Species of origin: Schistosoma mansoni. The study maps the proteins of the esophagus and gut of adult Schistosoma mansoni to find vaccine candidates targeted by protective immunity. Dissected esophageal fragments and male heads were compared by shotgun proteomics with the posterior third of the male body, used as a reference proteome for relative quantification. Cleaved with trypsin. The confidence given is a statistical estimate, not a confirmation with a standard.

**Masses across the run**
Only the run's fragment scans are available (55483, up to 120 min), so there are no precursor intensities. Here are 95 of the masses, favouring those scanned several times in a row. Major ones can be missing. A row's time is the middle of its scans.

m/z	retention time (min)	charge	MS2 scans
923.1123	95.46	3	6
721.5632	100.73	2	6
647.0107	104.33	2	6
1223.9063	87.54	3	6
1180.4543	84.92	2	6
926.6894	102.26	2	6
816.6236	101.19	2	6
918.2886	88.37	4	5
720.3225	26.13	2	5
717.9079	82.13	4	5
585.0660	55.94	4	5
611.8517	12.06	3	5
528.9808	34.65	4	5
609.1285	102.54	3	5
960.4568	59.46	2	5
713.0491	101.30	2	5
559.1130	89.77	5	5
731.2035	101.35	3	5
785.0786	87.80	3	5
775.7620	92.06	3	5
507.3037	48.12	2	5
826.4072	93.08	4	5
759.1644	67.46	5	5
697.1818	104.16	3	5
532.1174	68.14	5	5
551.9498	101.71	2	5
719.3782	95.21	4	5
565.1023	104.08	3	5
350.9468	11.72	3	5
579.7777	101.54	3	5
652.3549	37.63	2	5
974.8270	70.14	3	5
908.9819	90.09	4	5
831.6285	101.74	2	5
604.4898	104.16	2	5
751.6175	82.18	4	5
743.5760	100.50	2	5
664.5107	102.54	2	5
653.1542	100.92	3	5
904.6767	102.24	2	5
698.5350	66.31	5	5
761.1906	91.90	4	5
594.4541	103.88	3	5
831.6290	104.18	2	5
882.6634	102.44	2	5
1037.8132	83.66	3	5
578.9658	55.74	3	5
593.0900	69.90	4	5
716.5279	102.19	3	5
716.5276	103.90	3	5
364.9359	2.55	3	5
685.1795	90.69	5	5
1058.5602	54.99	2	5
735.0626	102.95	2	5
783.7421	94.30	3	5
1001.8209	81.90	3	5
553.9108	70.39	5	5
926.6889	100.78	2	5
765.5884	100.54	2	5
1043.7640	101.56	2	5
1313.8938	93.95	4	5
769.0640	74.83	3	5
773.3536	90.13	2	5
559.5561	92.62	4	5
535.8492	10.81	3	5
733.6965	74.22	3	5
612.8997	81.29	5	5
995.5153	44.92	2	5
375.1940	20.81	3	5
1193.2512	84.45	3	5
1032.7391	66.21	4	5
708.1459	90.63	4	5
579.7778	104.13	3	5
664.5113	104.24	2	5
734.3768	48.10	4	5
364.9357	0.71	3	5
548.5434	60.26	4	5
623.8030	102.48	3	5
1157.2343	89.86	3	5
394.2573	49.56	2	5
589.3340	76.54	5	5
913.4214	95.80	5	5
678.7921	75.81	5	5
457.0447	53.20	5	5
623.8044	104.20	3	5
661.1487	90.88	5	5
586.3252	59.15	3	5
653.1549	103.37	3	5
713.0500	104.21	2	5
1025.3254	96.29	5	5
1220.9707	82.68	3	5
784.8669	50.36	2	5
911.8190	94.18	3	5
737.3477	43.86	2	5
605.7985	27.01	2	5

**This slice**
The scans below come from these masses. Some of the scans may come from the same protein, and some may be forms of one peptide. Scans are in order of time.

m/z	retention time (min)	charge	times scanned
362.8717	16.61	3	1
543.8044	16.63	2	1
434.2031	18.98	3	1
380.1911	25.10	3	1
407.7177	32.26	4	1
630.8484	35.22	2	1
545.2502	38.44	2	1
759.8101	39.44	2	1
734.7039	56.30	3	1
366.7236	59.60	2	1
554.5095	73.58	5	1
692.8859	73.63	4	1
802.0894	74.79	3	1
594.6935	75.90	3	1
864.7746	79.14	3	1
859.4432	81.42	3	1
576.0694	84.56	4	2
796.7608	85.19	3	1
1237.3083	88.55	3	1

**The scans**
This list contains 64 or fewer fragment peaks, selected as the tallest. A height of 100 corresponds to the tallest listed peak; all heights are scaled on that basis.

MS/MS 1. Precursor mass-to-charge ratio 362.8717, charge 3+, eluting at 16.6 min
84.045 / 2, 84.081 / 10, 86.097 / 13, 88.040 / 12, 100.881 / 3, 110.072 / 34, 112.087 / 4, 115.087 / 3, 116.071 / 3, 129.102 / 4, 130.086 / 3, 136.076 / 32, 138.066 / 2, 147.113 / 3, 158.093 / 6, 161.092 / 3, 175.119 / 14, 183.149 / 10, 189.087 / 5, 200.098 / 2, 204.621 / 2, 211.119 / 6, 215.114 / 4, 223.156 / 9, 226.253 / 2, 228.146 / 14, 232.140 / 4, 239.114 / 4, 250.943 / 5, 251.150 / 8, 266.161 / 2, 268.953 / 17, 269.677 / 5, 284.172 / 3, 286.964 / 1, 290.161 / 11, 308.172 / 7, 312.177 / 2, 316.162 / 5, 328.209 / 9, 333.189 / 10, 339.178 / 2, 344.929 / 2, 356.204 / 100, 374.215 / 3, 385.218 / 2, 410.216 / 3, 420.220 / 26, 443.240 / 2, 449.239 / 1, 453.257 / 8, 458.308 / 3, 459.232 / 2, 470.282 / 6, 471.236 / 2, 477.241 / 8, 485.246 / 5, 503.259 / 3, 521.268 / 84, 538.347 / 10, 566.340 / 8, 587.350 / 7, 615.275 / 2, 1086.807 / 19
Shortlist:
1) ARQPITSTGR (prob. 0.99)
Fragment ions:
84.045 / 2 Q-NH3 immonium, 84.081 / 10 unknown, 86.097 / 13 L/I immonium, 88.040 / 12 unknown, 100.881 / 3 unknown, 110.072 / 34 unknown, 112.087 / 4 R-NH3 immonium, 115.087 / 3 unknown, 116.071 / 3 unknown, 129.102 / 4 unknown, 130.086 / 3 unknown, 136.076 / 32 unknown, 138.066 / 2 unknown, 147.113 / 3 unknown, 158.093 / 6 y1-NH3, 161.092 / 3 internal TS-CO, 175.119 / 14 y1, 183.149 / 10 unknown, 189.087 / 5 internal TS, 200.098 / 2 unknown, 204.621 / 2 unknown, 211.119 / 6 b2-NH3, 215.114 / 4 y2-NH3, 223.156 / 9 unknown, 226.253 / 2 unknown, 228.146 / 14 b2, 232.140 / 4 y2, 239.114 / 4 unknown, 250.943 / 5 unknown, 251.150 / 8 unknown, 266.161 / 2 unknown, 268.953 / 17 unknown, 269.677 / 5 unknown, 284.172 / 3 unknown, 286.964 / 1 unknown, 290.161 / 11 unknown, 308.172 / 7 unknown, 312.177 / 2 unknown, 316.162 / 5 y3-NH3, 328.209 / 9 a3, 333.189 / 10 y3, 339.178 / 2 b3-NH3, 344.929 / 2 unknown, 356.204 / 100 b3, 374.215 / 3 unknown, 385.218 / 2 unknown, 410.216 / 3 unknown, 420.220 / 26 y4, 443.240 / 2 unknown, 449.239 / 1 unknown, 453.257 / 8 b4, 458.308 / 3 unknown, 459.232 / 2 unknown, 470.282 / 6 unknown, 471.236 / 2 unknown, 477.241 / 8 unknown, 485.246 / 5 unknown, 503.259 / 3 y5-H2O, 521.268 / 84 y5, 538.347 / 10 a5, 566.340 / 8 b5, 587.350 / 7 unknown, 615.275 / 2 unknown, 1086.807 / 19 unknown

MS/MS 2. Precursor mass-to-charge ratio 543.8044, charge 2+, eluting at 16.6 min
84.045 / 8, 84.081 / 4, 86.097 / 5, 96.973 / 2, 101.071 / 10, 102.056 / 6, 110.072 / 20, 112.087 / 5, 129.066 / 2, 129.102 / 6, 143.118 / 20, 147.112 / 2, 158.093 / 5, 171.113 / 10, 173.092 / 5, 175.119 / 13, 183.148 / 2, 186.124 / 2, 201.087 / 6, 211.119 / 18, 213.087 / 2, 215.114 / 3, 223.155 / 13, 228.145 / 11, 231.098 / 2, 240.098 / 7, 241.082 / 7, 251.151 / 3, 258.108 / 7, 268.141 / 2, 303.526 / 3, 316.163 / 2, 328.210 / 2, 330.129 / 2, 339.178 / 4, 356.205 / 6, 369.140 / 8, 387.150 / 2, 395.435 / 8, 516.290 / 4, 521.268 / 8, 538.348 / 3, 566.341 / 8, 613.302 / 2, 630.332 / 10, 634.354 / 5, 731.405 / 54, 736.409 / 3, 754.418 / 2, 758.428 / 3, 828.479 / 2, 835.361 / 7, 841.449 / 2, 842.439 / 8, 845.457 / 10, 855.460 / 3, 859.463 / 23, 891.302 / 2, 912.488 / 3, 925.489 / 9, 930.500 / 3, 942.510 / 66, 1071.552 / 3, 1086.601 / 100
The same neutral mass as scan 1, in a different charge state and at about the same time. Recurring here: scan 1's b2, b3, b5, y1 and y5.
Shortlist:
1) ARQPITSTGR (prob. 0.99)
Fragment ions:
84.045 / 8 Q-NH3 immonium, 84.081 / 4 unknown, 86.097 / 5 L/I immonium, 96.973 / 2 unknown, 101.071 / 10 Q immonium, 102.056 / 6 unknown, 110.072 / 20 unknown, 112.087 / 5 R-NH3 immonium, 129.066 / 2 unknown, 129.102 / 6 unknown, 143.118 / 20 unknown, 147.112 / 2 unknown, 158.093 / 5 y1-NH3, 171.113 / 10 unknown, 173.092 / 5 unknown, 175.119 / 13 y1, 183.148 / 2 unknown, 186.124 / 2 unknown, 201.087 / 6 unknown, 211.119 / 18 b2-NH3, 213.087 / 2 unknown, 215.114 / 3 y2-NH3, 223.155 / 13 unknown, 228.145 / 11 b2, 231.098 / 2 unknown, 240.098 / 7 unknown, 241.082 / 7 unknown, 251.151 / 3 unknown, 258.108 / 7 unknown, 268.141 / 2 unknown, 303.526 / 3 unknown, 316.163 / 2 y3-NH3, 328.210 / 2 a3, 330.129 / 2 unknown, 339.178 / 4 b3-NH3, 356.205 / 6 b3, 369.140 / 8 unknown, 387.150 / 2 unknown, 395.435 / 8 unknown, 516.290 / 4 unknown, 521.268 / 8 y5, 538.348 / 3 a5, 566.341 / 8 b5, 613.302 / 2 unknown, 630.332 / 10 unknown, 634.354 / 5 y6, 731.405 / 54 y7, 736.409 / 3 b7-H2O, 754.418 / 2 b7, 758.428 / 3 unknown, 828.479 / 2 unknown, 835.361 / 7 unknown, 841.449 / 2 y8-H2O, 842.439 / 8 y8-NH3, 845.457 / 10 unknown, 855.460 / 3 unknown, 859.463 / 23 y8, 891.302 / 2 unknown, 912.488 / 3 b9, 925.489 / 9 unknown, 930.500 / 3 unknown, 942.510 / 66 unknown, 1071.552 / 3 unknown, 1086.601 / 100 precursor
Looks chimeric with: VAEEQEPSKNNQVR (3+), giving b2 171.11, y4 516.29, y5 630.33, y6 758.43, y7 845.46, y8 942.51, y9 1071.55

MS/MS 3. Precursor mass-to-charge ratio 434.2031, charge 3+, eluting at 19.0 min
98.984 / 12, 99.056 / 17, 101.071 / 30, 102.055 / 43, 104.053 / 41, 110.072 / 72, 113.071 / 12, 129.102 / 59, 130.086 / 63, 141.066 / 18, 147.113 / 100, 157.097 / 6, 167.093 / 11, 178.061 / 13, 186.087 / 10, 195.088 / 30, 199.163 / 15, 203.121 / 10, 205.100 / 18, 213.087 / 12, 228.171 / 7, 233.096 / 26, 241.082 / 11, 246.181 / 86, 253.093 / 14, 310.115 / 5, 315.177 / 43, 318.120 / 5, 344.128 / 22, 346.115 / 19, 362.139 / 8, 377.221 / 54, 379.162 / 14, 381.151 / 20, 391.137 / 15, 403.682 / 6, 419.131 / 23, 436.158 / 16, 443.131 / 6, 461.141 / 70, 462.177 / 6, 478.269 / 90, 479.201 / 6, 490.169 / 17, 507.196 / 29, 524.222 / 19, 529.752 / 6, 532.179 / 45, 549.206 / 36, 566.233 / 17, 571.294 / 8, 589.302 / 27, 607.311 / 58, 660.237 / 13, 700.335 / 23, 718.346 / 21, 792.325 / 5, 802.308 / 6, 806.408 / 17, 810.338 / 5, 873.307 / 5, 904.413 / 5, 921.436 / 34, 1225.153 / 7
Shortlist:
1) NAGHDAQETMVK (prob. 0.99)
Fragment ions:
98.984 / 12 unknown, 99.056 / 17 unknown, 101.071 / 30 Q immonium, 102.055 / 43 E immonium, 104.053 / 41 M immonium, 110.072 / 72 H immonium, 113.071 / 12 unknown, 129.102 / 59 y1-H2O, 130.086 / 63 y1-NH3, 141.066 / 18 unknown, 147.113 / 100 y1, 157.097 / 6 unknown, 167.093 / 11 internal GH-CO, 178.061 / 13 unknown, 186.087 / 10 b2, 195.088 / 30 internal GH, 199.163 / 15 unknown, 203.121 / 10 unknown, 205.100 / 18 internal TM-CO, 213.087 / 12 unknown, 228.171 / 7 y2-H2O, 233.096 / 26 internal TM, 241.082 / 11 unknown, 246.181 / 86 y2, 253.093 / 14 internal HD, 310.115 / 5 internal GHD, 315.177 / 43 unknown, 318.120 / 5 unknown, 344.128 / 22 internal ETM-H2O, 346.115 / 19 unknown, 362.139 / 8 internal ETM, 377.221 / 54 y3, 379.162 / 14 unknown, 381.151 / 20 internal AGHD, 391.137 / 15 unknown, 403.682 / 6 unknown, 419.131 / 23 unknown, 436.158 / 16 unknown, 443.131 / 6 unknown, 461.141 / 70 unknown, 462.177 / 6 unknown, 478.269 / 90 y4, 479.201 / 6 unknown, 490.169 / 17 unknown, 507.196 / 29 unknown, 524.222 / 19 unknown, 529.752 / 6 y9(2+), 532.179 / 45 unknown, 549.206 / 36 b6-NH3, 566.233 / 17 b6, 571.294 / 8 unknown, 589.302 / 27 y5-H2O, 607.311 / 58 y5, 660.237 / 13 unknown, 700.335 / 23 unknown, 718.346 / 21 y6-NH3, 792.325 / 5 unknown, 802.308 / 6 unknown, 806.408 / 17 y7, 810.338 / 5 unknown, 873.307 / 5 unknown, 904.413 / 5 y8-NH3, 921.436 / 34 y8, 1225.153 / 7 unknown

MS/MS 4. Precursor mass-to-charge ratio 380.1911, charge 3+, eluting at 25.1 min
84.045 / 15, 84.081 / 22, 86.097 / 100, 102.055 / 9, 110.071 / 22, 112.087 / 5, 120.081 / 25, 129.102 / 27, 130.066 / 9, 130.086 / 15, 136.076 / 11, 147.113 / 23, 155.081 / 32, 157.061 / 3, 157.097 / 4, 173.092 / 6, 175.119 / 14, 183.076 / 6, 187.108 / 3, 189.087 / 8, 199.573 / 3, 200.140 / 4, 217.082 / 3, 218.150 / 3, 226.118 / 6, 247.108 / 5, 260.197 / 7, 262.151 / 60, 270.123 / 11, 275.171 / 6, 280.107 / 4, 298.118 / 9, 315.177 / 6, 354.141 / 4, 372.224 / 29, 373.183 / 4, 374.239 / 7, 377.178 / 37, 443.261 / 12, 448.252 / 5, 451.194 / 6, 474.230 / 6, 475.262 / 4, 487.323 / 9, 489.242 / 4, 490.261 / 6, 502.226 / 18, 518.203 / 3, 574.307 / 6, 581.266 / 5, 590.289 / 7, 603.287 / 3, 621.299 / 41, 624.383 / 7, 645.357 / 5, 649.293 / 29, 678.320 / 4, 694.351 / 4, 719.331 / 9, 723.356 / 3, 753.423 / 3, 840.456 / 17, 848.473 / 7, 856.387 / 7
Shortlist:
1) SEREFIDSR (prob. 0.90)
Fragment ions:
84.045 / 15 E-H2O immonium, 84.081 / 22 unknown, 86.097 / 100 L/I immonium, 102.055 / 9 E immonium, 110.071 / 22 unknown, 112.087 / 5 R-NH3 immonium, 120.081 / 25 F immonium, 129.102 / 27 unknown, 130.066 / 9 unknown, 130.086 / 15 unknown, 136.076 / 11 unknown, 147.113 / 23 unknown, 155.081 / 32 unknown, 157.061 / 3 unknown, 157.097 / 4 unknown, 173.092 / 6 unknown, 175.119 / 14 y1, 183.076 / 6 unknown, 187.108 / 3 unknown, 189.087 / 8 a2, 199.573 / 3 unknown, 200.140 / 4 unknown, 217.082 / 3 b2, 218.150 / 3 unknown, 226.118 / 6 unknown, 247.108 / 5 unknown, 260.197 / 7 unknown, 262.151 / 60 y2, 270.123 / 11 unknown, 275.171 / 6 unknown, 280.107 / 4 unknown, 298.118 / 9 unknown, 315.177 / 6 unknown, 354.141 / 4 unknown, 372.224 / 29 unknown, 373.183 / 4 b3, 374.239 / 7 unknown, 377.178 / 37 y3, 443.261 / 12 unknown, 448.252 / 5 unknown, 451.194 / 6 unknown, 474.230 / 6 a4, 475.262 / 4 unknown, 487.323 / 9 unknown, 489.242 / 4 unknown, 490.261 / 6 y4, 502.226 / 18 b4, 518.203 / 3 unknown, 574.307 / 6 unknown, 581.266 / 5 unknown, 590.289 / 7 unknown, 603.287 / 3 unknown, 621.299 / 41 a5, 624.383 / 7 unknown, 645.357 / 5 unknown, 649.293 / 29 b5, 678.320 / 4 unknown, 694.351 / 4 unknown, 719.331 / 9 unknown, 723.356 / 3 unknown, 753.423 / 3 unknown, 840.456 / 17 unknown, 848.473 / 7 unknown, 856.387 / 7 unknown
Looks chimeric with: EAPSEHINIK (3+), giving y1 147.11, y2 260.20, y3 374.24, y4 487.32, y5 624.38, y6 753.42, y7 840.46

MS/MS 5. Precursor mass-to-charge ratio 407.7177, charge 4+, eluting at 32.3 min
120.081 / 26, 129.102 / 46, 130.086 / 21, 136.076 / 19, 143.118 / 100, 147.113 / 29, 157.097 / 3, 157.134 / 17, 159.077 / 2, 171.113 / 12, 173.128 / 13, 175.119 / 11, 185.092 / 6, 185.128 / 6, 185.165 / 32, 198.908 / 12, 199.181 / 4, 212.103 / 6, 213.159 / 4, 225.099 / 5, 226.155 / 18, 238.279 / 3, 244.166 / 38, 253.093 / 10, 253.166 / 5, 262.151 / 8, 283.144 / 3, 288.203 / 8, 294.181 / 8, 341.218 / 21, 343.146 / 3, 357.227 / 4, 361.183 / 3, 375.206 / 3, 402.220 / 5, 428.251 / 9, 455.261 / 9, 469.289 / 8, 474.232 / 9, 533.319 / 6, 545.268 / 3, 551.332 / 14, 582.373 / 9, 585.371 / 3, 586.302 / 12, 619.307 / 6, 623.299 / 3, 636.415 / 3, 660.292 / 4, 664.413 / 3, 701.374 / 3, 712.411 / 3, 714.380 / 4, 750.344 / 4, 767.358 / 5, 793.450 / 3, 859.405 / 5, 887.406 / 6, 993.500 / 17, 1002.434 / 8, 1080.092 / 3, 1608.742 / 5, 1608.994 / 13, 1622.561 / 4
Shortlist:
1) GLVLDHGGRHPNMPK (prob. 0.99)
Fragment ions:
120.081 / 26 unknown, 129.102 / 46 y1-H2O, 130.086 / 21 y1-NH3, 136.076 / 19 unknown, 143.118 / 100 a2, 147.113 / 29 y1, 157.097 / 3 unknown, 157.134 / 17 unknown, 159.077 / 2 unknown, 171.113 / 12 b2, 173.128 / 13 unknown, 175.119 / 11 unknown, 185.092 / 6 unknown, 185.128 / 6 unknown, 185.165 / 32 unknown, 198.908 / 12 unknown, 199.181 / 4 unknown, 212.103 / 6 unknown, 213.159 / 4 unknown, 225.099 / 5 unknown, 226.155 / 18 y2-H2O, 238.279 / 3 unknown, 244.166 / 38 y2, 253.093 / 10 unknown, 253.166 / 5 unknown, 262.151 / 8 unknown, 283.144 / 3 unknown, 288.203 / 8 unknown, 294.181 / 8 unknown, 341.218 / 21 unknown, 343.146 / 3 internal PNM, 357.227 / 4 unknown, 361.183 / 3 unknown, 375.206 / 3 y3, 402.220 / 5 unknown, 428.251 / 9 unknown, 455.261 / 9 unknown, 469.289 / 8 unknown, 474.232 / 9 unknown, 533.319 / 6 unknown, 545.268 / 3 unknown, 551.332 / 14 unknown, 582.373 / 9 unknown, 585.371 / 3 unknown, 586.302 / 12 y5, 619.307 / 6 unknown, 623.299 / 3 y11(2+), 636.415 / 3 unknown, 660.292 / 4 unknown, 664.413 / 3 unknown, 701.374 / 3 unknown, 712.411 / 3 unknown, 714.380 / 4 unknown, 750.344 / 4 unknown, 767.358 / 5 unknown, 793.450 / 3 unknown, 859.405 / 5 unknown, 887.406 / 6 unknown, 993.500 / 17 y9, 1002.434 / 8 unknown, 1080.092 / 3 unknown, 1608.742 / 5 unknown, 1608.994 / 13 unknown, 1622.561 / 4 unknown

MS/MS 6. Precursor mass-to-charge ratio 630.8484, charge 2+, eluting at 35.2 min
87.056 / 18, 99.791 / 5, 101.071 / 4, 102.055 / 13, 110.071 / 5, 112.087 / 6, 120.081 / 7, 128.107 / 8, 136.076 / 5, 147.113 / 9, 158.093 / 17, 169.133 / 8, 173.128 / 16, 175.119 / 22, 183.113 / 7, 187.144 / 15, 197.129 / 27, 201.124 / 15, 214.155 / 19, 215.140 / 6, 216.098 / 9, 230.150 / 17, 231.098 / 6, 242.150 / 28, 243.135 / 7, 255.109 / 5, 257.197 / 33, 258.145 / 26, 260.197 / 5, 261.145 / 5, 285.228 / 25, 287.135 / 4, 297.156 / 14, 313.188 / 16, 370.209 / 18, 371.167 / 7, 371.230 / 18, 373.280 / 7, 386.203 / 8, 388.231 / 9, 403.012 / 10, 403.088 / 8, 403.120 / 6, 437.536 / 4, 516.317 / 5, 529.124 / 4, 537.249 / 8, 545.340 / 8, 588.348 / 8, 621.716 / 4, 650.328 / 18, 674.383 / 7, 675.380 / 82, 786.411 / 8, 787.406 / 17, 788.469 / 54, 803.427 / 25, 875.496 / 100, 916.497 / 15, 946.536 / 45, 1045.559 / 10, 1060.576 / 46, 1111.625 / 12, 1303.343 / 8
Shortlist:
1) VTNASLSTVVNR (prob. 0.99)
Fragment ions:
87.056 / 18 N immonium, 99.791 / 5 unknown, 101.071 / 4 unknown, 102.055 / 13 unknown, 110.071 / 5 unknown, 112.087 / 6 R-NH3 immonium, 120.081 / 7 unknown, 128.107 / 8 unknown, 136.076 / 5 unknown, 147.113 / 9 unknown, 158.093 / 17 y1-NH3, 169.133 / 8 unknown, 173.128 / 16 a2, 175.119 / 22 y1, 183.113 / 7 b2-H2O, 187.144 / 15 unknown, 197.129 / 27 unknown, 201.124 / 15 b2, 214.155 / 19 unknown, 215.140 / 6 unknown, 216.098 / 9 internal TN, 230.150 / 17 unknown, 231.098 / 6 unknown, 242.150 / 28 unknown, 243.135 / 7 unknown, 255.109 / 5 unknown, 257.197 / 33 unknown, 258.145 / 26 unknown, 260.197 / 5 unknown, 261.145 / 5 unknown, 285.228 / 25 unknown, 287.135 / 4 internal TNA, 297.156 / 14 b3-H2O, 313.188 / 16 internal VVN, 370.209 / 18 unknown, 371.167 / 7 unknown, 371.230 / 18 unknown, 373.280 / 7 unknown, 386.203 / 8 b4, 388.231 / 9 y3, 403.012 / 10 unknown, 403.088 / 8 unknown, 403.120 / 6 unknown, 437.536 / 4 unknown, 516.317 / 5 unknown, 529.124 / 4 unknown, 537.249 / 8 unknown, 545.340 / 8 unknown, 588.348 / 8 y5, 621.716 / 4 unknown, 650.328 / 18 unknown, 674.383 / 7 unknown, 675.380 / 82 y6, 786.411 / 8 unknown, 787.406 / 17 unknown, 788.469 / 54 y7, 803.427 / 25 unknown, 875.496 / 100 y8, 916.497 / 15 unknown, 946.536 / 45 y9, 1045.559 / 10 unknown, 1060.576 / 46 y10, 1111.625 / 12 unknown, 1303.343 / 8 unknown

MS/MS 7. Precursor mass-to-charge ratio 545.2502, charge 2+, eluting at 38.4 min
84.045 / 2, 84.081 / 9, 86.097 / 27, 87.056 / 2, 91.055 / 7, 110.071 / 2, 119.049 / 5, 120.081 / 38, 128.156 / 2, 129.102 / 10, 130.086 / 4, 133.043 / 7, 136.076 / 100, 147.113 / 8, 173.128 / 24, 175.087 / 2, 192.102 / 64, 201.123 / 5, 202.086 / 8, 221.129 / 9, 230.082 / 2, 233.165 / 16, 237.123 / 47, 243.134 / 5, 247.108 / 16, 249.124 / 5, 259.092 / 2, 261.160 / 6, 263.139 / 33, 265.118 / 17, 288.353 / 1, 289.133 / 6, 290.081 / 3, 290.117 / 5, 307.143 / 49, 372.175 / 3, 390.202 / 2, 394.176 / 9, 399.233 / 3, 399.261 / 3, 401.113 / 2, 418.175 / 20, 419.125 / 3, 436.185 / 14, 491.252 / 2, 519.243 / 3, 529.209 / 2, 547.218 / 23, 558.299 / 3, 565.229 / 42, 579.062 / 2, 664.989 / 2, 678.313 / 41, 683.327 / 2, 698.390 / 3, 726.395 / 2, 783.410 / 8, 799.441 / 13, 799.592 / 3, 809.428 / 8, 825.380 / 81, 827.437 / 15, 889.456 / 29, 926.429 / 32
Shortlist:
1) YTFIEEC[Carbamidomethyl]K (prob. 0.99)
Fragment ions:
84.045 / 2 E-H2O immonium, 84.081 / 9 K-NH3 immonium, 86.097 / 27 L/I immonium, 87.056 / 2 unknown, 91.055 / 7 unknown, 110.071 / 2 unknown, 119.049 / 5 unknown, 120.081 / 38 F immonium, 128.156 / 2 unknown, 129.102 / 10 y1-H2O, 130.086 / 4 y1-NH3, 133.043 / 7 C(cam) immonium, 136.076 / 100 Y immonium, 147.113 / 8 y1, 173.128 / 24 unknown, 175.087 / 2 unknown, 192.102 / 64 unknown, 201.123 / 5 unknown, 202.086 / 8 unknown, 221.129 / 9 internal TF-CO, 230.082 / 2 unknown, 233.165 / 16 internal FI-CO, 237.123 / 47 a2, 243.134 / 5 internal IE, 247.108 / 16 b2-H2O, 249.124 / 5 internal TF, 259.092 / 2 internal EE, 261.160 / 6 internal FI, 263.139 / 33 unknown, 265.118 / 17 b2, 288.353 / 1 unknown, 289.133 / 6 y2-H2O, 290.081 / 3 internal EC[Carbamidomethyl], 290.117 / 5 y2-NH3, 307.143 / 49 y2, 372.175 / 3 internal IEE, 390.202 / 2 internal FIE, 394.176 / 9 b3-H2O, 399.233 / 3 unknown, 399.261 / 3 unknown, 401.113 / 2 internal EEC[Carbamidomethyl]-H2O, 418.175 / 20 y3-H2O, 419.125 / 3 internal EEC[Carbamidomethyl], 436.185 / 14 y3, 491.252 / 2 internal TFIE, 519.243 / 3 internal FIEE, 529.209 / 2 unknown, 547.218 / 23 y4-H2O, 558.299 / 3 unknown, 565.229 / 42 y4, 579.062 / 2 unknown, 664.989 / 2 unknown, 678.313 / 41 y5, 683.327 / 2 unknown, 698.390 / 3 unknown, 726.395 / 2 unknown, 783.410 / 8 unknown, 799.441 / 13 unknown, 799.592 / 3 unknown, 809.428 / 8 unknown, 825.380 / 81 y6, 827.437 / 15 unknown, 889.456 / 29 unknown, 926.429 / 32 y7

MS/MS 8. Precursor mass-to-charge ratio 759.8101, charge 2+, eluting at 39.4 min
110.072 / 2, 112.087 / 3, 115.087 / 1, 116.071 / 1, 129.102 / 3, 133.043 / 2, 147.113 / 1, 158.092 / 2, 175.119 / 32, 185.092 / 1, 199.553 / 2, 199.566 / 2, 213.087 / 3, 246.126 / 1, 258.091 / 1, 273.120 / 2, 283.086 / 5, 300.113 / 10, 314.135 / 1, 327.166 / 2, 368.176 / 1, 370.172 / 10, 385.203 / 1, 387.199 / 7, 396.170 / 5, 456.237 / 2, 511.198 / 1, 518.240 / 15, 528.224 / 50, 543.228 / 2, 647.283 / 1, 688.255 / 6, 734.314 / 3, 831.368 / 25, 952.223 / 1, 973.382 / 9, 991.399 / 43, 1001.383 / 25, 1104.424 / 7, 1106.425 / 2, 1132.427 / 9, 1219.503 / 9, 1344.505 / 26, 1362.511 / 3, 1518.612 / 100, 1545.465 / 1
Shortlist:
1) C[Pyro-carbamidomethyl]RIDC[Carbamidomethyl]PSEMPDR (prob. 0.75)
Fragment ions:
110.072 / 2 unknown, 112.087 / 3 R-NH3 immonium, 115.087 / 1 unknown, 116.071 / 1 unknown, 129.102 / 3 unknown, 133.043 / 2 C(cam) immonium, 147.113 / 1 unknown, 158.092 / 2 y1-NH3, 175.119 / 32 y1, 185.092 / 1 internal PS, 199.553 / 2 unknown, 199.566 / 2 unknown, 213.087 / 3 internal PD, 246.126 / 1 unknown, 258.091 / 1 internal C[Carbamidomethyl]P, 273.120 / 2 y2-NH3, 283.086 / 5 b2-NH3, 300.113 / 10 b2, 314.135 / 1 internal PSE, 327.166 / 2 unknown, 368.176 / 1 unknown, 370.172 / 10 y3-NH3, 385.203 / 1 a3, 387.199 / 7 y3, 396.170 / 5 b3-NH3, 456.237 / 2 unknown, 511.198 / 1 b4-NH3, 518.240 / 15 y4, 528.224 / 50 b4, 543.228 / 2 unknown, 647.283 / 1 y5, 688.255 / 6 b5, 734.314 / 3 y6, 831.368 / 25 y7, 952.223 / 1 unknown, 973.382 / 9 y8-H2O, 991.399 / 43 y8, 1001.383 / 25 b8, 1104.424 / 7 a9, 1106.425 / 2 y9, 1132.427 / 9 b9, 1219.503 / 9 y10, 1344.505 / 26 b11, 1362.511 / 3 unknown, 1518.612 / 100 precursor, 1545.465 / 1 unknown

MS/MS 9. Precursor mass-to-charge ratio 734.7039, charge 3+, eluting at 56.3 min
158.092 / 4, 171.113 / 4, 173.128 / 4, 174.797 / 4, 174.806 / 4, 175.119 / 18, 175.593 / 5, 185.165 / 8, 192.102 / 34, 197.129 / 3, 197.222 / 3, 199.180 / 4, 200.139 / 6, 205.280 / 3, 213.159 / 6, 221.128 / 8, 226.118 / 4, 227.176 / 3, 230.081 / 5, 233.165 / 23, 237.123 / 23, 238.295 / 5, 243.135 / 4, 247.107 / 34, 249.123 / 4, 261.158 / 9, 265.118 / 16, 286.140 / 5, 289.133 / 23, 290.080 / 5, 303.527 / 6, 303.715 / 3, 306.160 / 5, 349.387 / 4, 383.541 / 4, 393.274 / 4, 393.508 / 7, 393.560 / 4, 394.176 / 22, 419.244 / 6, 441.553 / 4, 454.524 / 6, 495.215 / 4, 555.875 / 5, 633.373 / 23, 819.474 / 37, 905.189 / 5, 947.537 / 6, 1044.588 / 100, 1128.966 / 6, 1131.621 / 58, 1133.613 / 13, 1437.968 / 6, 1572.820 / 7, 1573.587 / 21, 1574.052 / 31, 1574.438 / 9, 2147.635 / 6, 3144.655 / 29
Shortlist:
1) YTFIEEC[Carbamidomethyl]KSPQSVTLLMR (prob. 0.99)
Fragment ions:
158.092 / 4 y1-NH3, 171.113 / 4 unknown, 173.128 / 4 unknown, 174.797 / 4 unknown, 174.806 / 4 unknown, 175.119 / 18 y1, 175.593 / 5 unknown, 185.165 / 8 unknown, 192.102 / 34 unknown, 197.129 / 3 unknown, 197.222 / 3 unknown, 199.180 / 4 internal LL-CO, 200.139 / 6 unknown, 205.280 / 3 unknown, 213.159 / 6 unknown, 221.128 / 8 internal TF-CO, 226.118 / 4 internal PQ, 227.176 / 3 internal LL, 230.081 / 5 unknown, 233.165 / 23 internal FI-CO, 237.123 / 23 a2, 238.295 / 5 unknown, 243.135 / 4 internal IE, 247.107 / 34 b2-H2O, 249.123 / 4 internal TF, 261.158 / 9 internal FI, 265.118 / 16 b2, 286.140 / 5 unknown, 289.133 / 23 y2-NH3, 290.080 / 5 internal EC[Carbamidomethyl], 303.527 / 6 unknown, 303.715 / 3 unknown, 306.160 / 5 y2, 349.387 / 4 unknown, 383.541 / 4 unknown, 393.274 / 4 unknown, 393.508 / 7 unknown, 393.560 / 4 unknown, 394.176 / 22 b3-H2O, 419.244 / 6 y3, 441.553 / 4 unknown, 454.524 / 6 unknown, 495.215 / 4 unknown, 555.875 / 5 unknown, 633.373 / 23 y5, 819.474 / 37 y7, 905.189 / 5 unknown, 947.537 / 6 y8, 1044.588 / 100 y9, 1128.966 / 6 unknown, 1131.621 / 58 y10, 1133.613 / 13 unknown, 1437.968 / 6 unknown, 1572.820 / 7 unknown, 1573.587 / 21 unknown, 1574.052 / 31 unknown, 1574.438 / 9 unknown, 2147.635 / 6 unknown, 3144.655 / 29 unknown

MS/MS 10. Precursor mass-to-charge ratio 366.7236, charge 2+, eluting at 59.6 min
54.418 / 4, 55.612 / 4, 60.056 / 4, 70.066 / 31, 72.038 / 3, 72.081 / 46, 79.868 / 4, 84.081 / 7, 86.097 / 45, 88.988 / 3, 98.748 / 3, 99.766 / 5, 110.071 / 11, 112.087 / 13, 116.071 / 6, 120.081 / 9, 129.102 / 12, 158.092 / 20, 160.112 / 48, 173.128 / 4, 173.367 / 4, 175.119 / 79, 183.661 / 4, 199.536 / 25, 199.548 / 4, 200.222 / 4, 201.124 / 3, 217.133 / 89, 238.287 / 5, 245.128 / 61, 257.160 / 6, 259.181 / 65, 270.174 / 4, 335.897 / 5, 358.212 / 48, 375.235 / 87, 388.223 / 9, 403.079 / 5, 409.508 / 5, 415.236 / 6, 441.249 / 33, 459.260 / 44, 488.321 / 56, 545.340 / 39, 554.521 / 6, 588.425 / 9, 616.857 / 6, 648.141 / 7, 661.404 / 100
Shortlist: unidentified

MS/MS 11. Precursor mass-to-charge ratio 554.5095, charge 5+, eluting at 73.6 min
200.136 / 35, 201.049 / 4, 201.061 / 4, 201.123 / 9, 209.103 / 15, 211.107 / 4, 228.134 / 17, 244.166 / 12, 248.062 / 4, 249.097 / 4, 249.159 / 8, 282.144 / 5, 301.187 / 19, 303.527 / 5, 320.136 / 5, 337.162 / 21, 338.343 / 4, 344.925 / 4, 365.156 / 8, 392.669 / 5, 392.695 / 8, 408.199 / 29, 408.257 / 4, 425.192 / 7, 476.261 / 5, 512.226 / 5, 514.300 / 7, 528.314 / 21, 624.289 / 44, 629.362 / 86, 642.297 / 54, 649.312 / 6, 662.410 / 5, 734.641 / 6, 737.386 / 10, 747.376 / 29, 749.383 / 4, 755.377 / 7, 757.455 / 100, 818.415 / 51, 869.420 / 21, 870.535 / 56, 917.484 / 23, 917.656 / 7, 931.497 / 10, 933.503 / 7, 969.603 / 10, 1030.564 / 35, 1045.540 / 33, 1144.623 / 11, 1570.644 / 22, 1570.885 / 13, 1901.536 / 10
Shortlist:
1) AQHAFSINLAAARGLYDVLKTNLGPK (prob. 0.90)
Fragment ions:
200.136 / 35 unknown, 201.049 / 4 unknown, 201.061 / 4 unknown, 201.123 / 9 internal SI, 209.103 / 15 internal HA, 211.107 / 4 unknown, 228.134 / 17 internal IN, 244.166 / 12 y2, 248.062 / 4 unknown, 249.097 / 4 unknown, 249.159 / 8 unknown, 282.144 / 5 unknown, 301.187 / 19 y3, 303.527 / 5 unknown, 320.136 / 5 b3-NH3, 337.162 / 21 b3, 338.343 / 4 unknown, 344.925 / 4 unknown, 365.156 / 8 unknown, 392.669 / 5 unknown, 392.695 / 8 unknown, 408.199 / 29 b4, 408.257 / 4 unknown, 425.192 / 7 unknown, 476.261 / 5 unknown, 512.226 / 5 unknown, 514.300 / 7 unknown, 528.314 / 21 y5, 624.289 / 44 b6-H2O, 629.362 / 86 y6, 642.297 / 54 b6, 649.312 / 6 unknown, 662.410 / 5 unknown, 734.641 / 6 unknown, 737.386 / 10 unknown, 747.376 / 29 unknown, 749.383 / 4 unknown, 755.377 / 7 b7, 757.455 / 100 y7, 818.415 / 51 unknown, 869.420 / 21 b8, 870.535 / 56 y8, 917.484 / 23 unknown, 917.656 / 7 unknown, 931.497 / 10 unknown, 933.503 / 7 unknown, 969.603 / 10 y9, 1030.564 / 35 unknown, 1045.540 / 33 unknown, 1144.623 / 11 unknown, 1570.644 / 22 unknown, 1570.885 / 13 unknown, 1901.536 / 10 unknown

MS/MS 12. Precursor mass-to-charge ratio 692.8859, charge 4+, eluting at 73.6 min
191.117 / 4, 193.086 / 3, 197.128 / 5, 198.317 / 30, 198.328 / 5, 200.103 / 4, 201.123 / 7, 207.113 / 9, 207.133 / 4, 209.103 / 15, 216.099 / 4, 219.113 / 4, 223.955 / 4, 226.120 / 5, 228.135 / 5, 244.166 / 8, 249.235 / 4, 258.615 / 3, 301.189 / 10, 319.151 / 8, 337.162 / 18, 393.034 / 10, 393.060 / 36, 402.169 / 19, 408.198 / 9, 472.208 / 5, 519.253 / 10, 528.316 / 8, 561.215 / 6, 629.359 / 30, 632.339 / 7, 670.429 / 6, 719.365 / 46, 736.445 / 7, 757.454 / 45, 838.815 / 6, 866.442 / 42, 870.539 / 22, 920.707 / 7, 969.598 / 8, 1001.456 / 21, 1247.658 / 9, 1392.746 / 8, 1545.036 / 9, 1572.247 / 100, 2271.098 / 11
The same neutral mass as scan 11, at another charge and at about the same time. Recurring here: that scan's b4, y2, y3, y5, y6, y7, y8 and y9.
Shortlist:
1) AQHAFSINLAAARGLYDVLKTNLGPK (prob. 0.90)
Fragment ions:
191.117 / 4 unknown, 193.086 / 3 unknown, 197.128 / 5 unknown, 198.317 / 30 unknown, 198.328 / 5 unknown, 200.103 / 4 b2, 201.123 / 7 unknown, 207.113 / 9 unknown, 207.133 / 4 unknown, 209.103 / 15 unknown, 216.099 / 4 unknown, 219.113 / 4 unknown, 223.955 / 4 unknown, 226.120 / 5 unknown, 228.135 / 5 unknown, 244.166 / 8 y2, 249.235 / 4 unknown, 258.615 / 3 unknown, 301.189 / 10 y3, 319.151 / 8 b3-H2O, 337.162 / 18 b3, 393.034 / 10 unknown, 393.060 / 36 unknown, 402.169 / 19 unknown, 408.198 / 9 b4, 472.208 / 5 unknown, 519.253 / 10 unknown, 528.316 / 8 y5, 561.215 / 6 unknown, 629.359 / 30 y6, 632.339 / 7 unknown, 670.429 / 6 unknown, 719.365 / 46 unknown, 736.445 / 7 unknown, 757.454 / 45 y7, 838.815 / 6 unknown, 866.442 / 42 unknown, 870.539 / 22 y8, 920.707 / 7 unknown, 969.598 / 8 y9, 1001.456 / 21 unknown, 1247.658 / 9 unknown, 1392.746 / 8 unknown, 1545.036 / 9 unknown, 1572.247 / 100 unknown, 2271.098 / 11 unknown

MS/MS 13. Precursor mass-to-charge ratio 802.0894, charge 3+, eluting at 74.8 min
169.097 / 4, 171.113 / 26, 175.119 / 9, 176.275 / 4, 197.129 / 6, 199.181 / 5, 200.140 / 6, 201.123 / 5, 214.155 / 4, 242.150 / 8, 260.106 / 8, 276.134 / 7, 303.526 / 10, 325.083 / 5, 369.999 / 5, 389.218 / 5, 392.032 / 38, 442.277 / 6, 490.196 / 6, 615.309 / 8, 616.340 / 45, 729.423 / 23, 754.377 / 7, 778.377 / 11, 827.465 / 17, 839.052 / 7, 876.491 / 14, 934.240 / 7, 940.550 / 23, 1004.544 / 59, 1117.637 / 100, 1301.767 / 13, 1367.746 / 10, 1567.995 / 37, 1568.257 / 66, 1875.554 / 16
Shortlist:
1) QIINSC[Carbamidomethyl]SVIASNILLVDEIM[Oxidation]R (prob. 0.90)
Fragment ions:
169.097 / 4 unknown, 171.113 / 26 unknown, 175.119 / 9 y1, 176.275 / 4 unknown, 197.129 / 6 unknown, 199.181 / 5 unknown, 200.140 / 6 unknown, 201.123 / 5 unknown, 214.155 / 4 a2, 242.150 / 8 b2, 260.106 / 8 unknown, 276.134 / 7 unknown, 303.526 / 10 unknown, 325.083 / 5 unknown, 369.999 / 5 unknown, 389.218 / 5 unknown, 392.032 / 38 unknown, 442.277 / 6 unknown, 490.196 / 6 unknown, 615.309 / 8 y5-CH4SO, 616.340 / 45 y10(2+), 729.423 / 23 unknown, 754.377 / 7 unknown, 778.377 / 11 y6, 827.465 / 17 y7-CH4SO, 839.052 / 7 unknown, 876.491 / 14 unknown, 934.240 / 7 unknown, 940.550 / 23 y8-CH4SO, 1004.544 / 59 y8, 1117.637 / 100 y9, 1301.767 / 13 unknown, 1367.746 / 10 unknown, 1567.995 / 37 unknown, 1568.257 / 66 unknown, 1875.554 / 16 unknown

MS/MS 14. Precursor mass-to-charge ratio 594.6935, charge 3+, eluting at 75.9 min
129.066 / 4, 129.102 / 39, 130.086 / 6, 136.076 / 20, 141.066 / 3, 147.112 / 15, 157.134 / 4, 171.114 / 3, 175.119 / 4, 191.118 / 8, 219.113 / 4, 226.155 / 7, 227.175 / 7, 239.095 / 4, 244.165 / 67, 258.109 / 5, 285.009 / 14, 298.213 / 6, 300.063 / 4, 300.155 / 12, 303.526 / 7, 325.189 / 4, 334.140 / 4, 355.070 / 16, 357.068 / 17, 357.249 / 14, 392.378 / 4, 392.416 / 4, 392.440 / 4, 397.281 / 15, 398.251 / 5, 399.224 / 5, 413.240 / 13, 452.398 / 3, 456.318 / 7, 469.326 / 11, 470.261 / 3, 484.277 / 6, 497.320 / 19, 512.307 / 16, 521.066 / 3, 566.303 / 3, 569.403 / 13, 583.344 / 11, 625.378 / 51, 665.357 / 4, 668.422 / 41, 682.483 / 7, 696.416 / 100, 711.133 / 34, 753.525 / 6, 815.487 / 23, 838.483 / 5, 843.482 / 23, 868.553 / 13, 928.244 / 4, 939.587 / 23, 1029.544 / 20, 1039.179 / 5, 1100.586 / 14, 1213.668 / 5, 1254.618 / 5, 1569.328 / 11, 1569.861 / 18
Shortlist:
1) ARLGVQAFADALLVIPK (prob. 0.99)
Fragment ions:
129.066 / 4 unknown, 129.102 / 39 y1-H2O, 130.086 / 6 y1-NH3, 136.076 / 20 unknown, 141.066 / 3 unknown, 147.112 / 15 y1, 157.134 / 4 unknown, 171.114 / 3 internal LG, 175.119 / 4 unknown, 191.118 / 8 b4-NH3(2+), 219.113 / 4 internal AF, 226.155 / 7 y2-H2O, 227.175 / 7 internal LL, 239.095 / 4 unknown, 244.165 / 67 y2, 258.109 / 5 internal ADA, 285.009 / 14 unknown, 298.213 / 6 internal ALL, 300.063 / 4 unknown, 300.155 / 12 internal DAL, 303.526 / 7 unknown, 325.189 / 4 unknown, 334.140 / 4 internal FAD, 355.070 / 16 unknown, 357.068 / 17 unknown, 357.249 / 14 y3, 392.378 / 4 unknown, 392.416 / 4 unknown, 392.440 / 4 unknown, 397.281 / 15 internal ALLV, 398.251 / 5 b4, 399.224 / 5 unknown, 413.240 / 13 b8-H2O(2+), 452.398 / 3 unknown, 456.318 / 7 y4, 469.326 / 11 a5, 470.261 / 3 unknown, 484.277 / 6 unknown, 497.320 / 19 b5, 512.307 / 16 unknown, 521.066 / 3 unknown, 566.303 / 3 unknown, 569.403 / 13 y5, 583.344 / 11 unknown, 625.378 / 51 b6, 665.357 / 4 unknown, 668.422 / 41 a7, 682.483 / 7 y6, 696.416 / 100 b7, 711.133 / 34 unknown, 753.525 / 6 y7, 815.487 / 23 a8, 838.483 / 5 unknown, 843.482 / 23 b8, 868.553 / 13 y8, 928.244 / 4 unknown, 939.587 / 23 y9, 1029.544 / 20 b10, 1039.179 / 5 unknown, 1100.586 / 14 b11, 1213.668 / 5 b12, 1254.618 / 5 unknown, 1569.328 / 11 unknown, 1569.861 / 18 unknown

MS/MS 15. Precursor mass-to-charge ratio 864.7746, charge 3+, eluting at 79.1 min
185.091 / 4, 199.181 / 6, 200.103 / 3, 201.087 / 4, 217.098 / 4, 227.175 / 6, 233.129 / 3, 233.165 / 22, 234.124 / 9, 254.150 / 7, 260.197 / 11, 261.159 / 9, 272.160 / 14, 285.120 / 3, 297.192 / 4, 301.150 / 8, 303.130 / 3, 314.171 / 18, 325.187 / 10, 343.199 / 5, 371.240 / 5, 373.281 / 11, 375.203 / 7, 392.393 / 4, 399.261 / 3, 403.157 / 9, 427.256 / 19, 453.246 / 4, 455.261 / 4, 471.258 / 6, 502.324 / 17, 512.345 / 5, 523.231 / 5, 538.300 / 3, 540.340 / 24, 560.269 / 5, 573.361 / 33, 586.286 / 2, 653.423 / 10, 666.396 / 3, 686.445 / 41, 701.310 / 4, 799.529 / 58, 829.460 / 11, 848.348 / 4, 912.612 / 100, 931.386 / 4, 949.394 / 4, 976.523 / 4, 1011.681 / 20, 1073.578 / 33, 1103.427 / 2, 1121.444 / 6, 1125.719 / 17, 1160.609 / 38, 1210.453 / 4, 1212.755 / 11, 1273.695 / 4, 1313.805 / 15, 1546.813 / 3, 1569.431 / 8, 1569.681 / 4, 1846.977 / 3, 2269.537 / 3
Shortlist:
1) VATAQDDM[Oxidation]TGDGTTSNVLLIAELLK (prob. 0.99)
Fragment ions:
185.091 / 4 unknown, 199.181 / 6 internal LL-CO, 200.103 / 3 internal AQ, 201.087 / 4 internal AE, 217.098 / 4 unknown, 227.175 / 6 internal LL, 233.129 / 3 unknown, 233.165 / 22 unknown, 234.124 / 9 unknown, 254.150 / 7 b3-H2O, 260.197 / 11 y2, 261.159 / 9 unknown, 272.160 / 14 b3, 285.120 / 3 internal TSN-H2O, 297.192 / 4 unknown, 301.150 / 8 internal TAQ, 303.130 / 3 internal TSN, 314.171 / 18 internal IAE, 325.187 / 10 b4-H2O, 343.199 / 5 b4, 371.240 / 5 unknown, 373.281 / 11 y3, 375.203 / 7 unknown, 392.393 / 4 unknown, 399.261 / 3 unknown, 403.157 / 9 unknown, 427.256 / 19 internal LIAE, 453.246 / 4 b5-H2O, 455.261 / 4 unknown, 471.258 / 6 b5, 502.324 / 17 y4, 512.345 / 5 unknown, 523.231 / 5 unknown, 538.300 / 3 unknown, 540.340 / 24 unknown, 560.269 / 5 unknown, 573.361 / 33 y5, 586.286 / 2 b6, 653.423 / 10 unknown, 666.396 / 3 unknown, 686.445 / 41 y6, 701.310 / 4 b7, 799.529 / 58 y7, 829.460 / 11 unknown, 848.348 / 4 b8, 912.612 / 100 y8, 931.386 / 4 b9-H2O, 949.394 / 4 b9, 976.523 / 4 unknown, 1011.681 / 20 y9, 1073.578 / 33 unknown, 1103.427 / 2 b11-H2O, 1121.444 / 6 b11, 1125.719 / 17 y10, 1160.609 / 38 unknown, 1210.453 / 4 unknown, 1212.755 / 11 y11, 1273.695 / 4 unknown, 1313.805 / 15 y12, 1546.813 / 3 unknown, 1569.431 / 8 unknown, 1569.681 / 4 unknown, 1846.977 / 3 unknown, 2269.537 / 3 unknown
Looks chimeric with: FLNFSDGSPYETLHSTISNAISPFYKSYIR (4+), giving b2 261.16, b3 375.20, y4 538.30, y5 666.40, y6 829.46, y7 976.52, y8 1073.58, y9 1160.61, y10 1273.70, y16 1846.98

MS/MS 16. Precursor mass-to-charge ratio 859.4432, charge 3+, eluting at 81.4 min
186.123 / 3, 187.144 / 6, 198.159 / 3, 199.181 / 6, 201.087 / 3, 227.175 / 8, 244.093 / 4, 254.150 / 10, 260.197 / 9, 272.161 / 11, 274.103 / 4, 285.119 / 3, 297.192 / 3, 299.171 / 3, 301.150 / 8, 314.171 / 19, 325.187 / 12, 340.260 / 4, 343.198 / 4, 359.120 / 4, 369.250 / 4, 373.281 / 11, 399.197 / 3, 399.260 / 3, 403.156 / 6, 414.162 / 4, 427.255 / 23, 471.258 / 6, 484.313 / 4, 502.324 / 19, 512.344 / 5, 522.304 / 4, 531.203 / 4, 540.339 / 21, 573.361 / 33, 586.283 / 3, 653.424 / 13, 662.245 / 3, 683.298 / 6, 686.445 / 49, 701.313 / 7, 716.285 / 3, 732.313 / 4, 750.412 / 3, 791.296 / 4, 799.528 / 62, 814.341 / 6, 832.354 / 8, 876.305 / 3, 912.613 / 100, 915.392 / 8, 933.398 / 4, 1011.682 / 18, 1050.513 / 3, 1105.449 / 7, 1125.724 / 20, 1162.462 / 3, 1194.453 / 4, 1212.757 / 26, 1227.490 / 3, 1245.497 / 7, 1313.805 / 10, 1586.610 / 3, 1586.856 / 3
Against scan 15, the neutral mass is about 15.99 Da lighter. Recurring here: scan 15's y5, y6, y7, y8, y9, y10, y11 and y12. Shifted by that mass: that scan's b8 to 832.35, b9 to 933.40, b11 to 1105.45.
Shortlist:
1) VATAQDDMTGDGTTSNVLLIAELLK (prob. 0.99)
Fragment ions:
186.123 / 3 unknown, 187.144 / 6 y3(2+), 198.159 / 3 unknown, 199.181 / 6 internal LL-CO, 201.087 / 3 internal AE, 227.175 / 8 internal LL, 244.093 / 4 internal QD, 254.150 / 10 b3-H2O, 260.197 / 9 y2, 272.161 / 11 b3, 274.103 / 4 internal TGD, 285.119 / 3 unknown, 297.192 / 3 unknown, 299.171 / 3 unknown, 301.150 / 8 internal TAQ, 314.171 / 19 internal IAE, 325.187 / 12 b4-H2O, 340.260 / 4 internal LLI, 343.198 / 4 b4, 359.120 / 4 internal QDD, 369.250 / 4 unknown, 373.281 / 11 y3, 399.197 / 3 unknown, 399.260 / 3 unknown, 403.156 / 6 unknown, 414.162 / 4 unknown, 427.255 / 23 internal LIAE, 471.258 / 6 b5, 484.313 / 4 y4-H2O, 502.324 / 19 y4, 512.344 / 5 unknown, 522.304 / 4 unknown, 531.203 / 4 unknown, 540.339 / 21 unknown, 573.361 / 33 y5, 586.283 / 3 b6, 653.424 / 13 unknown, 662.245 / 3 unknown, 683.298 / 6 b7-H2O, 686.445 / 49 y6, 701.313 / 7 b7, 716.285 / 3 unknown, 732.313 / 4 unknown, 750.412 / 3 unknown, 791.296 / 4 unknown, 799.528 / 62 y7, 814.341 / 6 b8-H2O, 832.354 / 8 b8, 876.305 / 3 unknown, 912.613 / 100 y8, 915.392 / 8 b9-H2O, 933.398 / 4 b9, 1011.682 / 18 y9, 1050.513 / 3 unknown, 1105.449 / 7 b11, 1125.724 / 20 y10, 1162.462 / 3 b12, 1194.453 / 4 unknown, 1212.757 / 26 y11, 1227.490 / 3 unknown, 1245.497 / 7 b13-H2O, 1313.805 / 10 y12, 1586.610 / 3 unknown, 1586.856 / 3 unknown

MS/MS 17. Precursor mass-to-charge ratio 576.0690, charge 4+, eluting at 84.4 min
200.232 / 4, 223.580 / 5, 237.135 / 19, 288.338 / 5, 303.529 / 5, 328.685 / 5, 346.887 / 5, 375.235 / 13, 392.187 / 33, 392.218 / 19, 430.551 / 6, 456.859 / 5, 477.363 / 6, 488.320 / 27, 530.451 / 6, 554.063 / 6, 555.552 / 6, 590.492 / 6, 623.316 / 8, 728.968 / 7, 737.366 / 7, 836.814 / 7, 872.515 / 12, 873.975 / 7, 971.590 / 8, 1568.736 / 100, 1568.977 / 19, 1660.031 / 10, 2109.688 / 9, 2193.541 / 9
Shortlist:
1) VHSDLANLLTEHVVDAVLSIR (prob. 0.90)
Fragment ions:
200.232 / 4 unknown, 223.580 / 5 unknown, 237.135 / 19 b2, 288.338 / 5 unknown, 303.529 / 5 unknown, 328.685 / 5 unknown, 346.887 / 5 unknown, 375.235 / 13 y3, 392.187 / 33 unknown, 392.218 / 19 unknown, 430.551 / 6 unknown, 456.859 / 5 unknown, 477.363 / 6 unknown, 488.320 / 27 y4, 530.451 / 6 unknown, 554.063 / 6 unknown, 555.552 / 6 unknown, 590.492 / 6 unknown, 623.316 / 8 b6, 728.968 / 7 unknown, 737.366 / 7 b7, 836.814 / 7 unknown, 872.515 / 12 y8, 873.975 / 7 unknown, 971.590 / 8 y9, 1568.736 / 100 unknown, 1568.977 / 19 unknown, 1660.031 / 10 unknown, 2109.688 / 9 unknown, 2193.541 / 9 unknown

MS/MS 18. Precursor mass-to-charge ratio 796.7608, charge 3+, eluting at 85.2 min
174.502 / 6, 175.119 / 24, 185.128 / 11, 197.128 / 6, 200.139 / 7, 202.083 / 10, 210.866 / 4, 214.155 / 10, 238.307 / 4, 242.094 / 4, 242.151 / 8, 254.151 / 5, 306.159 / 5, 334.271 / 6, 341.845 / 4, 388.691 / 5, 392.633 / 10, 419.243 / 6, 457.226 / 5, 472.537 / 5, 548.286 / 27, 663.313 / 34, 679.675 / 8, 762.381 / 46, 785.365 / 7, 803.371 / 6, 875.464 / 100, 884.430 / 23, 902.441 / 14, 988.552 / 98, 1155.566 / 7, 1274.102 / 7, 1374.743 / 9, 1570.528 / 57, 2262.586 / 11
Relative to scan 13, this peptide measures about 15.99 Da lighter. Shared peaks include that scan's b2 and y1. Shifted by that mass: scan 13's y6 to 762.38, y8 to 988.55.
Shortlist:
1) QIINSC[Carbamidomethyl]SVIASNILLVDEIMR (prob. 0.99)
Fragment ions:
174.502 / 6 unknown, 175.119 / 24 y1, 185.128 / 11 internal IA, 197.128 / 6 unknown, 200.139 / 7 unknown, 202.083 / 10 internal NS, 210.866 / 4 unknown, 214.155 / 10 a2, 238.307 / 4 unknown, 242.094 / 4 unknown, 242.151 / 8 b2, 254.151 / 5 unknown, 306.159 / 5 y2, 334.271 / 6 unknown, 341.845 / 4 unknown, 388.691 / 5 unknown, 392.633 / 10 unknown, 419.243 / 6 y3, 457.226 / 5 internal LVDE, 472.537 / 5 unknown, 548.286 / 27 y4, 663.313 / 34 y5, 679.675 / 8 unknown, 762.381 / 46 y6, 785.365 / 7 b7-H2O, 803.371 / 6 b7, 875.464 / 100 y7, 884.430 / 23 b8-H2O, 902.441 / 14 b8, 988.552 / 98 y8, 1155.566 / 7 unknown, 1274.102 / 7 unknown, 1374.743 / 9 unknown, 1570.528 / 57 unknown, 2262.586 / 11 unknown

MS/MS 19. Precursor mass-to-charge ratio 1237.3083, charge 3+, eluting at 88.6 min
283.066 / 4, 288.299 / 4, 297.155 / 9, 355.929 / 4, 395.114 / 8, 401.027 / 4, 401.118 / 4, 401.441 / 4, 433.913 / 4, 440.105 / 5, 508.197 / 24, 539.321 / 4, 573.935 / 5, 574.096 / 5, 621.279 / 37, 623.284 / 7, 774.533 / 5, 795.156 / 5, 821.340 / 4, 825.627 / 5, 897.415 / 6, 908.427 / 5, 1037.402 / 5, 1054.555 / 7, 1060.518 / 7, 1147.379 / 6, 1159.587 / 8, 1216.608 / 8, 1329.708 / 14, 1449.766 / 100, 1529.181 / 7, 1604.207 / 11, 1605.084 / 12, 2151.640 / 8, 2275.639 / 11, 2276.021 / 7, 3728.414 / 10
Shortlist:
1) C[Carbamidomethyl]N[Ammonia-loss]HIIPTQLVGIDLTTGEAMIPAQVGVYDNFIVK (prob. 0.40)
Fragment ions:
283.066 / 4 unknown, 288.299 / 4 unknown, 297.155 / 9 internal PAQ, 355.929 / 4 unknown, 395.114 / 8 b3, 401.027 / 4 unknown, 401.118 / 4 unknown, 401.441 / 4 unknown, 433.913 / 4 unknown, 440.105 / 5 unknown, 508.197 / 24 b4, 539.321 / 4 internal PTQLV, 573.935 / 5 unknown, 574.096 / 5 unknown, 621.279 / 37 b5, 623.284 / 7 unknown, 774.533 / 5 unknown, 795.156 / 5 unknown, 821.340 / 4 unknown, 825.627 / 5 unknown, 897.415 / 6 unknown, 908.427 / 5 unknown, 1037.402 / 5 unknown, 1054.555 / 7 y9, 1060.518 / 7 b9, 1147.379 / 6 unknown, 1159.587 / 8 b10, 1216.608 / 8 b11, 1329.708 / 14 b12, 1449.766 / 100 y13, 1529.181 / 7 unknown, 1604.207 / 11 unknown, 1605.084 / 12 unknown, 2151.640 / 8 unknown, 2275.639 / 11 unknown, 2276.021 / 7 unknown, 3728.414 / 10 unknown

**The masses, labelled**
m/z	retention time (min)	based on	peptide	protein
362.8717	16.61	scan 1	ARQPITSTGR	Derlin (C4QDC9)
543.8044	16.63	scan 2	ARQPITSTGR	Derlin (C4QDC9)
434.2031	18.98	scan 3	NAGHDAQETMVK	Putative chaperonin containing t-complex protein 1, zeta subunit, tcpz (G4V5L4)
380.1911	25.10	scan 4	SEREFIDSR	Putative chaperonin containing t-complex protein 1, zeta subunit, tcpz (G4V5L4)
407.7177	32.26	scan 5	GLVLDHGGRHPNMPK	Putative chaperonin containing t-complex protein 1, zeta subunit, tcpz (G4V5L4)
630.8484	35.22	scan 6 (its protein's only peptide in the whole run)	VTNASLSTVVNR	Putative ran-binding protein (A0A3Q0KI10) (rests on one peptide)
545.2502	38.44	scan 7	YTFIEEC[Carbamidomethyl]K	Putative chaperonin containing t-complex protein 1, zeta subunit, tcpz (G4V5L4)
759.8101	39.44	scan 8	C[Pyro-carbamidomethyl]RIDC[Carbamidomethyl]PSEMPDR (uncertain)	Putative chaperonin containing t-complex protein 1, zeta subunit, tcpz (G4V5L4), if the peptide is right
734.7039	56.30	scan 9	YTFIEEC[Carbamidomethyl]KSPQSVTLLMR	Putative chaperonin containing t-complex protein 1, zeta subunit, tcpz (G4V5L4)
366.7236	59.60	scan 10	no label	-
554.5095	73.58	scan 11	AQHAFSINLAAARGLYDVLKTNLGPK	Putative chaperonin containing t-complex protein 1, zeta subunit, tcpz (G4V5L4)
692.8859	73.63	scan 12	AQHAFSINLAAARGLYDVLKTNLGPK	Putative chaperonin containing t-complex protein 1, zeta subunit, tcpz (G4V5L4)
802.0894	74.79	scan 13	QIINSC[Carbamidomethyl]SVIASNILLVDEIM[Oxidation]R	Putative chaperonin containing t-complex protein 1, zeta subunit, tcpz (G4V5L4)
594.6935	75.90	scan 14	ARLGVQAFADALLVIPK	Putative chaperonin containing t-complex protein 1, zeta subunit, tcpz (G4V5L4)
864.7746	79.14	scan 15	VATAQDDM[Oxidation]TGDGTTSNVLLIAELLK	Putative chaperonin containing t-complex protein 1, zeta subunit, tcpz (G4V5L4)
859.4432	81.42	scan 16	VATAQDDMTGDGTTSNVLLIAELLK	Putative chaperonin containing t-complex protein 1, zeta subunit, tcpz (G4V5L4)
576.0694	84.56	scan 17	VHSDLANLLTEHVVDAVLSIR	Putative chaperonin containing t-complex protein 1, zeta subunit, tcpz (G4V5L4)
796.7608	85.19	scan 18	QIINSC[Carbamidomethyl]SVIASNILLVDEIMR	Putative chaperonin containing t-complex protein 1, zeta subunit, tcpz (G4V5L4)
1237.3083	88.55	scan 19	C[Carbamidomethyl]N[Ammonia-loss]HIIPTQLVGIDLTTGEAMIPAQVGVYDNFIVK (only a guess)	Putative chaperonin containing t-complex protein 1, zeta subunit, tcpz (G4V5L4), if the peptide is right

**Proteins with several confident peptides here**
- Scans 3, 4, 5, 7, 9, 11, 12, 13, 14, 15, 16, 17 and 18: 10 peptides of Putative chaperonin containing t-complex protein 1, zeta subunit, tcpz (G4V5L4). These scans cover residues 16-41, 80-104, 163-183, 212-226, 265-273, 367-384, 440-456, 461-472 and 519-539 of its 547 residues. Scans 8 and 19 may belong here too.